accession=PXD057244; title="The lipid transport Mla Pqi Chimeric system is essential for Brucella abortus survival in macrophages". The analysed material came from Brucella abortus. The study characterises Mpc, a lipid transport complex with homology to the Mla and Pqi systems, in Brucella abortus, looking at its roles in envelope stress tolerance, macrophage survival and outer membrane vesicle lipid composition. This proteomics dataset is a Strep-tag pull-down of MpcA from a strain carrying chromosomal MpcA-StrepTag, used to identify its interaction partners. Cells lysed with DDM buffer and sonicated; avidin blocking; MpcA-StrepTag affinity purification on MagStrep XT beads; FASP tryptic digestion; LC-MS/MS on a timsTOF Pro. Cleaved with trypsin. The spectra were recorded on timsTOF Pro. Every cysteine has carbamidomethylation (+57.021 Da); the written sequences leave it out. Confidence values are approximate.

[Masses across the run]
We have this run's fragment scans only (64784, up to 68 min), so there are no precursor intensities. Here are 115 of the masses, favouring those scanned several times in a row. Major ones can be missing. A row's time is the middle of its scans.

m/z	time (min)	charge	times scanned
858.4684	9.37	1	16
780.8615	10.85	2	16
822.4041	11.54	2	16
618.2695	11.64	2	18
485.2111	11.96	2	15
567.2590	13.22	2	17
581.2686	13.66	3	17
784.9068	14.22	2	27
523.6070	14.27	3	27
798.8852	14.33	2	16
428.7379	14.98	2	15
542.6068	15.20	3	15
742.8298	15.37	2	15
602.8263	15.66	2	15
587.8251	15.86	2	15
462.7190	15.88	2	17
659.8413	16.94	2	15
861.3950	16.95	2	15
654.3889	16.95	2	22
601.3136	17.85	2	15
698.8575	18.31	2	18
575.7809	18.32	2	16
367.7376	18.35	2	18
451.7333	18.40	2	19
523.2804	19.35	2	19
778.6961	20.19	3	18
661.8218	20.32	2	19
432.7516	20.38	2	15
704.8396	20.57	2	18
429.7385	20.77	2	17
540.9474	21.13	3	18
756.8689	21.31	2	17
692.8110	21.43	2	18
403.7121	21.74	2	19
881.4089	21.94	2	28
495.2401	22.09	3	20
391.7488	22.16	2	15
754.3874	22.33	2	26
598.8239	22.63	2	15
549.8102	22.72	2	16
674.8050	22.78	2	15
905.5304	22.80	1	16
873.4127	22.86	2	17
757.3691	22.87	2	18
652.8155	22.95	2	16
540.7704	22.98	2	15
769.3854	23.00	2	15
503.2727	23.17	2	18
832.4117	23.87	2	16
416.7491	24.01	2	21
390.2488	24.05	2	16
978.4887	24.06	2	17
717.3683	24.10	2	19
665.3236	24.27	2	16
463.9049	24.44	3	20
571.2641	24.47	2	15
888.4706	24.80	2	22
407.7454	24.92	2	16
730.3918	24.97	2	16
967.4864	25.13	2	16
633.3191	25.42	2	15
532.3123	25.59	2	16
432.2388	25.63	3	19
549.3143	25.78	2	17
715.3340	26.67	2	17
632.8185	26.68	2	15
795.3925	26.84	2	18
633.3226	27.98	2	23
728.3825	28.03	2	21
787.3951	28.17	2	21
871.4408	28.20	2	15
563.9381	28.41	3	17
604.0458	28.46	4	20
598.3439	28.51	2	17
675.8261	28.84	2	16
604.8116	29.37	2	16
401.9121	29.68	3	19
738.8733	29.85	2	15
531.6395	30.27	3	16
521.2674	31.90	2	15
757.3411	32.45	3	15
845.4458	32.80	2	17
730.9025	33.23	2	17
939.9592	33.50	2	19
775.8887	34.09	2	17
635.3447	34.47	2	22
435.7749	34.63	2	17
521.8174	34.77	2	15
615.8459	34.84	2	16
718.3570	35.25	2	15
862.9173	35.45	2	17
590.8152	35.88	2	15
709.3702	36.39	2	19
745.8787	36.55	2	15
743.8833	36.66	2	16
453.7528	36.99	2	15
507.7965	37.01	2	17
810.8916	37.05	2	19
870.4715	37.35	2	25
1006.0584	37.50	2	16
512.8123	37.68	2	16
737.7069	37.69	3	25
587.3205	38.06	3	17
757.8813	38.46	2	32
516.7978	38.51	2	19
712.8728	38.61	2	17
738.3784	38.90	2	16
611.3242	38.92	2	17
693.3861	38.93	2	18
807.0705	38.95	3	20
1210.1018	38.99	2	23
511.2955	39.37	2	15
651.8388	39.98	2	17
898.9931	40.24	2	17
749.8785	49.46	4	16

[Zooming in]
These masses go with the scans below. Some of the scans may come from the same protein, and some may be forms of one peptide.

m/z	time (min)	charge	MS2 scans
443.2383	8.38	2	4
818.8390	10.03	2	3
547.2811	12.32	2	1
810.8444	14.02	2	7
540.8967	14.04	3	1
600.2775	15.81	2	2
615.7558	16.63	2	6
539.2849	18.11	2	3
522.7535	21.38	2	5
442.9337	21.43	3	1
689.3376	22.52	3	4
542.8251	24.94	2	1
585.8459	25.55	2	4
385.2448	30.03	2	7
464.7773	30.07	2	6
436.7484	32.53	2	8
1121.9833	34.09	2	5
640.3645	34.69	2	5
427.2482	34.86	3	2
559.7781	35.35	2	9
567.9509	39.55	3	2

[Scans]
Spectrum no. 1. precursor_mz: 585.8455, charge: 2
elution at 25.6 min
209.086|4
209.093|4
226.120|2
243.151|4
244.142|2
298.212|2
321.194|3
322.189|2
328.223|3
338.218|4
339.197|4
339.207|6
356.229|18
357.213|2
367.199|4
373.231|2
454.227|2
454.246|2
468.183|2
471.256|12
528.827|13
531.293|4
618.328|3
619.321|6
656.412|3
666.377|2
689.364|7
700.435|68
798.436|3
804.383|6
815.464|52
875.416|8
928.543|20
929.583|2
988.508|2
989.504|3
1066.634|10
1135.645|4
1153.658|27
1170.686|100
Peaks accounted for: 700.435 [y6], 815.464 [y7 +D], 928.543 [y8 +I], 528.827 [y9^2+ +K], 356.229 [b3 +NKI], 471.256 [b4 +D], 798.436 [y7-NH3], 226.120 [b2-NH3], 338.218 [b3-H2O], 339.207 [b3-NH3], 454.227 [b4-NH3], 1170.686 [precursor], 328.223 [internal LTL], 357.213 [internal KID]
Hits:
  NKIDPTLTLR [probable, 90%]
Likely co-fragmented peptide: ALLADASAGVER, 2+, precursor 586.82. Ions: 298.212 [b3], 531.293 [y5], 804.383 [y8], 875.416 [y9], 988.508 [y10]

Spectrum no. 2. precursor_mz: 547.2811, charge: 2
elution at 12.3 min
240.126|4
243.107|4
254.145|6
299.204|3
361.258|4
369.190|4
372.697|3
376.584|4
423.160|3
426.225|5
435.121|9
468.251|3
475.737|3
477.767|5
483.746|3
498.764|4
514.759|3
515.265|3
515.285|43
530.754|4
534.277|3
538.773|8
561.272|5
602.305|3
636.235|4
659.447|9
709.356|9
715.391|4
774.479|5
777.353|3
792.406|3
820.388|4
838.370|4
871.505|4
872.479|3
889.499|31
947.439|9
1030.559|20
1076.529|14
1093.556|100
Peaks accounted for: 659.447 [y6], 774.479 [y7 +D], 889.499 [y8 +D], 435.121 [b4], 947.439 [b9], 871.505 [y8-H2O], 872.479 [y8-NH3], 515.285 [precursor-CH4SO^2+], 538.773 [precursor-NH3^2+], 1093.556 [precursor]
Hits:
  GM(ox)DDIKGTIK [probable, 90%]

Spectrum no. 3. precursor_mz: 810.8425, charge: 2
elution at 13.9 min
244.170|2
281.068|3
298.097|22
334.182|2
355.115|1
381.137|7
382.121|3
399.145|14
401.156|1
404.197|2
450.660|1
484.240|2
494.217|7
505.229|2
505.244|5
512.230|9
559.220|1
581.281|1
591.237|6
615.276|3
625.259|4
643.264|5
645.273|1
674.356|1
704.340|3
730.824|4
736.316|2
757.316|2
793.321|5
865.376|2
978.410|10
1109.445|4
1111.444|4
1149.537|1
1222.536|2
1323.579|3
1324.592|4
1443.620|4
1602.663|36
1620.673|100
Peaks accounted for: 244.170 [y2 +PK], 404.197 [y3 +C], 505.244 [y4 +T], 704.340 [y6 +AQ], 978.410 [y8 +NC], 1109.445 [y9 +M], 1222.536 [y10 +I], 1323.579 [y11 +T], 730.824 [y12^2+ +H], 298.097 [b2 +CH], 399.145 [b3 +T], 512.230 [b4 +I], 643.264 [b5 +M], 757.316 [b6 +N], 1443.620 [y12-NH3], 381.137 [b3-H2O], 494.217 [b4-H2O], 625.259 [b5-H2O], 450.660 [b7-NH3^2+], 615.276 [a5], 1620.673 [precursor], 1324.592 [y11 iso1]
Hits:
  CHTIMNCAQTCPK [confident, 99%]

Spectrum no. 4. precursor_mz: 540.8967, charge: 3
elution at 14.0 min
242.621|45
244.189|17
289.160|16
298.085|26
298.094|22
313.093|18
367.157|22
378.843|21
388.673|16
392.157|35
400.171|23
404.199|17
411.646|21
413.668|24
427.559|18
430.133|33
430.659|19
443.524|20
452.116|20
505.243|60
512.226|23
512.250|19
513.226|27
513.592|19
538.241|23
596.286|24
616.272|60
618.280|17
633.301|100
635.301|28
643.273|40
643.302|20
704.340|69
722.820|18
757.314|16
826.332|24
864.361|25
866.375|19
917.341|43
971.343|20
Same neutral mass as scan 3, at another charge and at about the same time. Recurring here: that scan's b2, b4, b5, b6, y3, y4 and y6.
Peaks accounted for: 404.199 [y3 +CPK], 505.243 [y4 +T], 633.301 [y5 +Q], 704.340 [y6 +A], 864.361 [y7 +C], 298.094 [b2 +CH], 512.226 [b4 +TI], 643.273 [b5 +M], 757.314 [b6 +N], 917.341 [b7 +C], 616.272 [y5-NH3], 971.343 [b8-NH3]
Hits:
  CHTIMNCAQTCPK [confident, 99%]

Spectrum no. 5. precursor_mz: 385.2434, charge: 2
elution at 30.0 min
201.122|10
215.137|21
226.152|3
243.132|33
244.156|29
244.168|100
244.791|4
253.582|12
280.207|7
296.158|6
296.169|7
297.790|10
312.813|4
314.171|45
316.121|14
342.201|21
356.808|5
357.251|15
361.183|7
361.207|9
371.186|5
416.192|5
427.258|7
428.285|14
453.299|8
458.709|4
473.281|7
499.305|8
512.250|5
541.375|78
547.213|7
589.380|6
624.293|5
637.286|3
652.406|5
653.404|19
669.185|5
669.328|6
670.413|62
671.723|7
Peaks accounted for: 244.168 [y2 +PK], 357.251 [y3 +L], 428.285 [y4 +A], 541.375 [y5 +L], 670.413 [y6 +E], 342.201 [b3 +VEL], 652.406 [y6-H2O], 201.122 [a2], 215.137 [internal EL-CO], 243.132 [internal EL], 314.171 [internal ELA], 427.258 [internal ELAL]
Hits:
  VELALPK [confident, 99%]

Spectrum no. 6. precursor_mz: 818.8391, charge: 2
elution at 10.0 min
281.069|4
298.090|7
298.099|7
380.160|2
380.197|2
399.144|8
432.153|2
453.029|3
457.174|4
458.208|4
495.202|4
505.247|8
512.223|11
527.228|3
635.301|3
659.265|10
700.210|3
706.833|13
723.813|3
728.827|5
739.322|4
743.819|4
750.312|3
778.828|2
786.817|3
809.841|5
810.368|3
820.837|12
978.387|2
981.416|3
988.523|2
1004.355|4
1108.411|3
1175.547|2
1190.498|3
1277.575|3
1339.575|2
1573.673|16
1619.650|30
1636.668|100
Against scan 3, this peptide measures about 15.99 Da heavier. Recurring here: scan 3's b2, b3, b4 and y4. Shifted by that mass: that scan's b5 to 659.265, y11 to 1339.575.
Peaks accounted for: 505.247 [y4], 1339.575 [y11], 298.099 [b2 +CH], 399.144 [b3 +T], 512.223 [b4 +I], 659.265 [b5 +M(ox)], 1004.355 [b8 +NCA], 1108.411 [y9-NH3], 809.841 [precursor-H2O^2+], 1636.668 [precursor]
Hits:
  CHTIM(ox)NCAQTCPK [confident, 99%]

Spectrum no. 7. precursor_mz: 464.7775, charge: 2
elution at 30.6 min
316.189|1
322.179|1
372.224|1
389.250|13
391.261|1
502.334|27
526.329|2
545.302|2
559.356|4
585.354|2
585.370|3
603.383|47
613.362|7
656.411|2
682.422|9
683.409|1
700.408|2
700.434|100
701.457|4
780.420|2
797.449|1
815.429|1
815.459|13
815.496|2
Peaks accounted for: 389.250 [y3 +TLR], 502.334 [y4 +L], 603.383 [y5 +T], 700.434 [y6 +P], 815.459 [y7 +D], 372.224 [y3-NH3], 585.370 [y5-H2O], 682.422 [y6-H2O], 683.409 [y6-NH3], 797.449 [y7-H2O]
Hits:
  IDPTLTLR [confident, 99%]

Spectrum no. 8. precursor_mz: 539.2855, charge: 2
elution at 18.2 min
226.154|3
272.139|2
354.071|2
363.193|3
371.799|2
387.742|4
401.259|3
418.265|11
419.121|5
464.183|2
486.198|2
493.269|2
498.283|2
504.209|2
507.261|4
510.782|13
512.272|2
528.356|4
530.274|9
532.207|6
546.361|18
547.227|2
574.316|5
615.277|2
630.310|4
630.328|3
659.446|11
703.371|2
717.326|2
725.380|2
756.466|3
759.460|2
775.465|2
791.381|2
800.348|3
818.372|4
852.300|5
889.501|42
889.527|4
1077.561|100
Against scan 2, this peptide measures about 15.99 Da lighter. Recurring here: scan 2's y6 and y8. Shifted by that mass: scan 2's b4 to 419.121.
Peaks accounted for: 418.265 [y4], 546.361 [y5 +K], 659.446 [y6 +I], 387.742 [y7^2+ +D], 889.501 [y8 +D], 419.121 [b4], 532.207 [b5 +I], 717.326 [b7 +KG], 818.372 [b8 +T], 528.356 [y5-H2O], 756.466 [y7-H2O], 504.209 [a5], 530.274 [precursor-H2O^2+], 1077.561 [precursor]
Hits:
  GMDDIKGTIK [confident, 99%]

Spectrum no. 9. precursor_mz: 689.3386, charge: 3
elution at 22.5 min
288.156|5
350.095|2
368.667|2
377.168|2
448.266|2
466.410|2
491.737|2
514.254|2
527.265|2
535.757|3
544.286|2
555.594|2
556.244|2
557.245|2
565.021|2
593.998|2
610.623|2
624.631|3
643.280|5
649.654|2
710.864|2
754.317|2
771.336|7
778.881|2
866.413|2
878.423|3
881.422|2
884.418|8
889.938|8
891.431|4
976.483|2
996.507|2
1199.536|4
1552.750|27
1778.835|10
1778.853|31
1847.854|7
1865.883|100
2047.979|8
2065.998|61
Peaks accounted for: 556.244 [y4], 643.280 [y5 +S], 771.336 [y6 +Q], 884.418 [y7 +L], 535.757 [y8^2+ +W], 1199.536 [y9 +E], 1552.750 [y12 +PQK], 1778.853 [y14 +PE], 889.938 [y14^2+], 1865.883 [y15 +S], 288.156 [b3 +TVS], 514.254 [b5 +PE], 996.507 [b9], 754.317 [y6-NH3], 377.168 [y6-H2O^2+], 866.413 [y7-H2O], 881.422 [y14-NH3^2+], 1847.854 [y15-H2O], 2065.998 [precursor]
Hits:
  TVSPEPQKEWLQSHEDR [confident, 99%]

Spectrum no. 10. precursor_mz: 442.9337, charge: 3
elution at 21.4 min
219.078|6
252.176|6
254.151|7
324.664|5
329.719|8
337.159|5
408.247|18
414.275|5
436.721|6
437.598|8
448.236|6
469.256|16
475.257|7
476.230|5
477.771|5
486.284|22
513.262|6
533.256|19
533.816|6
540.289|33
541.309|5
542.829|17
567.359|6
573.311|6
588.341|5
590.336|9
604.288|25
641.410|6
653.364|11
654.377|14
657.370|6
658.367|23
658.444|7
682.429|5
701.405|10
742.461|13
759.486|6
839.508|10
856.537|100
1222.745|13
Peaks accounted for: 658.444 [y5], 329.719 [y5^2+], 759.486 [y6 +T], 856.537 [y7 +P], 486.284 [y8^2+ +D], 542.829 [y9^2+ +I], 641.410 [y5-NH3], 742.461 [y6-NH3], 839.508 [y7-NH3], 477.771 [y8-NH3^2+], 533.816 [y9-H2O^2+], 682.429 [internal PTLTLR]
Hits:
  NKIDPTLTLRR [confident, 99%]

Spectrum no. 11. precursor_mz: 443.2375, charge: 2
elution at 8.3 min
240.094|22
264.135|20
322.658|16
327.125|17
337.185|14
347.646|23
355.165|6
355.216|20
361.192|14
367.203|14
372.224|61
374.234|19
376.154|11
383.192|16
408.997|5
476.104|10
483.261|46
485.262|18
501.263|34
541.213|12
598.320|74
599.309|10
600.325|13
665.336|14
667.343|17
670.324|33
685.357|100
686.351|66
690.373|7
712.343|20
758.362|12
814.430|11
Compared with scan 9, this peptide measures about 1180.53 Da lighter. Shifted by that mass: scan 9's y12 to 372.224 (y3 here), y14 to 598.320 (y5 here), y15 to 685.357 (y6 here).
Peaks accounted for: 372.224 [y3 +PQK], 501.263 [y4 +E], 598.320 [y5 +P], 685.357 [y6 +S], 483.261 [y4-H2O], 667.343 [y6-H2O], 367.203 [b4-H2O]
Hits:
  TVSPEPQK [confident, 99%]

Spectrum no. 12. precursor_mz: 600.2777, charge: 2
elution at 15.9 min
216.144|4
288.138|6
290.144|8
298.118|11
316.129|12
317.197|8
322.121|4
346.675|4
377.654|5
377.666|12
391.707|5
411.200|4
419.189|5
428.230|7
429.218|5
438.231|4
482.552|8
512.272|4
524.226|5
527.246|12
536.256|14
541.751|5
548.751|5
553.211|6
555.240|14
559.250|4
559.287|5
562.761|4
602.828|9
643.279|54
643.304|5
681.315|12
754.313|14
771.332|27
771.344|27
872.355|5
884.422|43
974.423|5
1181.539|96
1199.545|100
Against scan 9, this peptide measures about 866.45 Da lighter. Shared peaks include that scan's y5, y6 and y7.
Peaks accounted for: 290.144 [y2 +DR], 419.189 [y3 +E], 643.279 [y5 +SH], 771.344 [y6 +Q], 884.422 [y7 +L], 316.129 [b2 +EW], 429.218 [b3 +L], 754.313 [y6-NH3], 527.246 [y8-NH3^2+], 298.118 [b2-H2O], 411.200 [b3-H2O], 1199.545 [precursor], 428.230 [internal WLQ]
Hits:
  EWLQSHEDR [confident, 99%]

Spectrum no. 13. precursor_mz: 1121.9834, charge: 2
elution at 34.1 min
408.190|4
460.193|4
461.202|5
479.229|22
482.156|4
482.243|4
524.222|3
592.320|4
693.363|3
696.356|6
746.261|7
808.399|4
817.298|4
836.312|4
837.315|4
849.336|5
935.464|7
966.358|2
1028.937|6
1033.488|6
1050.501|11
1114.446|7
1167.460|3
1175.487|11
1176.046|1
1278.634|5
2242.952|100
Peaks accounted for: 408.190 [y3 +CTK], 479.229 [y4 +A], 592.320 [y5 +L], 693.363 [y6 +T], 935.464 [y9 +GAN], 1050.501 [y10 +D], 1028.937 [y19^2+], 460.193 [b4], 966.358 [b9], 746.261 [b7-H2O], 817.298 [b8-H2O], 1175.487 [b11-H2O]
Hits:
  EGICGSCAMNIDGANTLACTK [probable, 90%]

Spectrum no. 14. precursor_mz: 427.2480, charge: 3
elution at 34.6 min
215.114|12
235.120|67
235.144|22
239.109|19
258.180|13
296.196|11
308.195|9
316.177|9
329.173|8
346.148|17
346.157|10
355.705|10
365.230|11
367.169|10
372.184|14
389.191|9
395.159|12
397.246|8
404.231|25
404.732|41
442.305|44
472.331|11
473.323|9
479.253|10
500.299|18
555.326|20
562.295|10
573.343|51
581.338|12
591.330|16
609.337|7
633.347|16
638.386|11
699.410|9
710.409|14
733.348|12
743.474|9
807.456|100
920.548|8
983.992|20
Peaks accounted for: 442.305 [y4], 573.343 [y5 +M], 710.409 [y6 +H], 355.705 [y6^2+], 807.456 [y7 +P], 404.231 [y7^2+], 920.548 [y8 +L], 235.144 [a2], 296.196 [internal PVV]
Hits:
  VYPLPHMPVVK [confident, 99%]

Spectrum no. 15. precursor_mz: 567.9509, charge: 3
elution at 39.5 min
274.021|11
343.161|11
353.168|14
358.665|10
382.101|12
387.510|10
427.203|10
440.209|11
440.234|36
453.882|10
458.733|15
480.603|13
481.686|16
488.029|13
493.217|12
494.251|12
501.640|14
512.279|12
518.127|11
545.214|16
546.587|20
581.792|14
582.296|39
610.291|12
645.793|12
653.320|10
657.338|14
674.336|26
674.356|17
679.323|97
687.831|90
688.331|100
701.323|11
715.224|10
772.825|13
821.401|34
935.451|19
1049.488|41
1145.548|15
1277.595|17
Peaks accounted for: 440.234 [y3 +QHR], 674.336 [y5 +YA], 821.401 [y6 +F], 935.451 [y7 +N], 1049.488 [y8 +N], 581.792 [y9^2+ +L], 1277.595 [y10 +D], 687.831 [y11^2+ +P], 494.251 [y4-NH3], 1145.548 [y9-NH3], 679.323 [y11-NH3^2+], 343.161 [internal DLN], 701.323 [internal PDLNNF], 688.331 [y11^2+ iso1]
Hits:
  DLVPDLNNFYAQHR [confident, 99%]

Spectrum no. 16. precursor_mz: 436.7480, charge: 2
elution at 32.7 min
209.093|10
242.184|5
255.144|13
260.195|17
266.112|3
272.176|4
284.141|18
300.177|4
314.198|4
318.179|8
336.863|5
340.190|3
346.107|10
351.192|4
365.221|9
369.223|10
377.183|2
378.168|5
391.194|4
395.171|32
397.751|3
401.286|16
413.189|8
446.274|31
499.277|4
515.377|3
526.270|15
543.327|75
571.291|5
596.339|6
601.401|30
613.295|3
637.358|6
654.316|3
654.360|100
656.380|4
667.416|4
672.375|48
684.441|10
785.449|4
Peaks accounted for: 260.195 [y2 +LK], 446.274 [y3 +W], 543.327 [y4 +P], 672.375 [y5 +E], 785.449 [y6 +I], 613.295 [b5], 242.184 [y2-H2O], 654.360 [y5-H2O]
Hits:
  SIEPWLK [confident, 99%]

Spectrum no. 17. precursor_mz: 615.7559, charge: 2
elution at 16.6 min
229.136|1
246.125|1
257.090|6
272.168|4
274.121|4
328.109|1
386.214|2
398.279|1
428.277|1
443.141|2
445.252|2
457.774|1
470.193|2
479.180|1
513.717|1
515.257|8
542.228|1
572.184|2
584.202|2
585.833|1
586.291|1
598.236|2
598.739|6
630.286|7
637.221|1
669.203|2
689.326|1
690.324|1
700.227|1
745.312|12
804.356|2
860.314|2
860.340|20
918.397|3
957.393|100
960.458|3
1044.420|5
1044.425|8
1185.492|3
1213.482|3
Peaks accounted for: 386.214 [y3 +NPR], 515.257 [y4 +E], 630.286 [y5 +D], 745.312 [y6 +D], 860.340 [y7 +D], 957.393 [y8 +P], 1044.425 [y9 +S], 274.121 [b2 +WS], 470.193 [y8-H2O^2+], 246.125 [a2], 443.141 [internal PDDD], 572.184 [internal PDDDE]
Hits:
  WSPDDDENPR [confident, 99%]

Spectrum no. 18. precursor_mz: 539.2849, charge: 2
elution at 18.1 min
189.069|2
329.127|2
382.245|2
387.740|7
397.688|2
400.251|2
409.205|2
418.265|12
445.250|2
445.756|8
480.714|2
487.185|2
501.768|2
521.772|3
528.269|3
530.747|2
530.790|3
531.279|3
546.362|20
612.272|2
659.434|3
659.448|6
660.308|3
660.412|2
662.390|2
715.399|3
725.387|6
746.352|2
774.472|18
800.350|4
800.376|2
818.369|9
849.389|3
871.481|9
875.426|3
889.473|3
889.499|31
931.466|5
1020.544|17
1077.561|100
Same precursor as scan 8 and at about the same time. Shared peaks include scan 8's b8, y4, y5, y6, y7^2+ and y8.
Peaks accounted for: 418.265 [y4], 546.362 [y5 +K], 659.448 [y6 +I], 774.472 [y7 +D], 387.740 [y7^2+], 889.499 [y8 +D], 445.250 [y8^2+], 1020.544 [y9 +M], 189.069 [b2 +GM], 660.308 [b6], 818.369 [b8 +GT], 931.466 [b9 +I], 400.251 [y4-H2O], 871.481 [y8-H2O], 501.768 [y9-H2O^2+], 800.350 [b8-H2O], 1077.561 [precursor]
Hits:
  GMDDIKGTIK [confident, 99%]

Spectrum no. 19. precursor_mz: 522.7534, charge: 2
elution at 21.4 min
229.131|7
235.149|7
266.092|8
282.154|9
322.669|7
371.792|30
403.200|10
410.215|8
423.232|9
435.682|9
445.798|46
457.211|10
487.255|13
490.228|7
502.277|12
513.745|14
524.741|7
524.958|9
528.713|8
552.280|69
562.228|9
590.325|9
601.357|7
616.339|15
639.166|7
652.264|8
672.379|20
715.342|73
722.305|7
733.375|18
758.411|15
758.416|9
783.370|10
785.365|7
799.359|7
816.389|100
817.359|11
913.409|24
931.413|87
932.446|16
Peaks accounted for: 552.280 [y4], 715.342 [y5 +Y], 816.389 [y6 +T], 931.413 [y7 +D], 799.359 [y6-NH3], 913.409 [y7-H2O], 457.211 [y7-H2O^2+], 513.745 [precursor-H2O^2+]
Hits:
  IDTYYVDR [confident, 99%]

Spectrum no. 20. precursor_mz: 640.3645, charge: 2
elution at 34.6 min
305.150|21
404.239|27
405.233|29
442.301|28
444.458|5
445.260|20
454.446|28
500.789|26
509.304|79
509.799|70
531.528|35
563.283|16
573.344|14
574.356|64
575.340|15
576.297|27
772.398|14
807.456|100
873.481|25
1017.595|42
Same neutral mass as scan 14, at another charge and at about the same time. Shared peaks include scan 14's y4, y5, y7 and y7^2+.
Peaks accounted for: 442.301 [y4], 573.344 [y5 +M], 807.456 [y7 +PH], 404.239 [y7^2+], 1017.595 [y9 +PL], 509.304 [y9^2+], 500.789 [y9-NH3^2+], 445.260 [internal PLPH], 576.297 [internal PLPHM]
Hits:
  VYPLPHMPVVK [probable, 90%]

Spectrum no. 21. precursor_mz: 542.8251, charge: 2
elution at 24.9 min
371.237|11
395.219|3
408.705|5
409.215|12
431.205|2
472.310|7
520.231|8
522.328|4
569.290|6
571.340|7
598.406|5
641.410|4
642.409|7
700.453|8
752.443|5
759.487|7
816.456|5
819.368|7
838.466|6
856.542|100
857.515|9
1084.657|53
Peaks accounted for: 759.487 [y6], 856.542 [y7 +P], 641.410 [y5-NH3], 371.237 [y6-H2O^2+], 409.215 [b4-H2O]
Hits:
  IDPTLTLRR [possible, 45%]

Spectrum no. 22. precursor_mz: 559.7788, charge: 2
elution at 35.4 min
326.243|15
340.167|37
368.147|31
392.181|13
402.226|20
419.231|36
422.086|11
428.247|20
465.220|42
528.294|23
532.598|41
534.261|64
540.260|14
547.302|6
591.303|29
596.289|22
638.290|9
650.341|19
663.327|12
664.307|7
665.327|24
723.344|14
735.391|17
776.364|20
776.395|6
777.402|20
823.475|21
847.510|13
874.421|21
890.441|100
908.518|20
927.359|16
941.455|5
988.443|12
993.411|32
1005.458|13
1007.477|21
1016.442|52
Peaks accounted for: 534.261 [y4], 776.395 [y6 +LE], 890.441 [y7 +N], 1005.458 [y8 +D], 988.443 [y8-NH3]
Hits:
  LDNLEDPFR [confident, 99%]

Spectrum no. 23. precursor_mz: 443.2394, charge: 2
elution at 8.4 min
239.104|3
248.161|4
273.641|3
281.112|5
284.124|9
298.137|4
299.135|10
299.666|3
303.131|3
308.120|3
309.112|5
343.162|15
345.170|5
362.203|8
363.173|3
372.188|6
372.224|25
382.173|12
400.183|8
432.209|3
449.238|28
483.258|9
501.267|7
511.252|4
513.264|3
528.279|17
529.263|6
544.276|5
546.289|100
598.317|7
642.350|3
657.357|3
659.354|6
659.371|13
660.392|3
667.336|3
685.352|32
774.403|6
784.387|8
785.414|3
The same precursor as scan 11 and at about the same time. The peaks in common include scan 11's y3, y4, y5 and y6.
Peaks accounted for: 372.224 [y3 +PQK], 501.267 [y4 +E], 598.317 [y5 +P], 299.666 [y5^2+], 685.352 [y6 +S], 483.258 [y4-H2O], 667.336 [y6-H2O]
Hits:
  TVSPEPQK [confident, 99%]

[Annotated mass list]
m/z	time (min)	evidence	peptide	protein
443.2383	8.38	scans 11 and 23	TVSPEPQK	sdhB
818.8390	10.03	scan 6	CHTIM(ox)NCAQTCPK	sdhB
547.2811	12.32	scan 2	GM(ox)DDIKGTIK	sdhB
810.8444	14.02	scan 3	CHTIMNCAQTCPK	sdhB
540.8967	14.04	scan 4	CHTIMNCAQTCPK	sdhB
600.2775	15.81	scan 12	EWLQSHEDR	sdhB
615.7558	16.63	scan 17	WSPDDDENPR	sdhB
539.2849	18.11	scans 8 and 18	GMDDIKGTIK	sdhB
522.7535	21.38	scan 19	IDTYYVDR	sdhB
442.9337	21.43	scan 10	NKIDPTLTLRR	sdhB
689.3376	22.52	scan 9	TVSPEPQKEWLQSHEDR	sdhB
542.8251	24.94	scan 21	IDPTLTLRR (only a guess)	sdhB, if the peptide is right
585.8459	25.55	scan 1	NKIDPTLTLR	sdhB
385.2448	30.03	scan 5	VELALPK	sdhB
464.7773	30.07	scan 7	IDPTLTLR	sdhB
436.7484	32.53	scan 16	SIEPWLK	sdhB
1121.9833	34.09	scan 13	EGICGSCAMNIDGANTLACTK	sdhB
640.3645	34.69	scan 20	VYPLPHMPVVK	sdhB
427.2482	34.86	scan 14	VYPLPHMPVVK	sdhB
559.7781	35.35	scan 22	LDNLEDPFR	sdhB
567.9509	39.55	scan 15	DLVPDLNNFYAQHR	sdhB

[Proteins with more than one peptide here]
- Scans 1, 2, 3, 4, 5, 6, 7, 8, 9, 10, 11, 12, 13, 14, 15, 16, 17, 18, 19, 20, 22 and 23: 16 peptides of Succinate dehydrogenase iron-sulfur subunit (sdhB, Q57AZ5). These scans cover residues 2-8, 35-52, 68-78, 82-161, 215-223 and 227-239 of its 259 residues. Scan 21 may belong here too.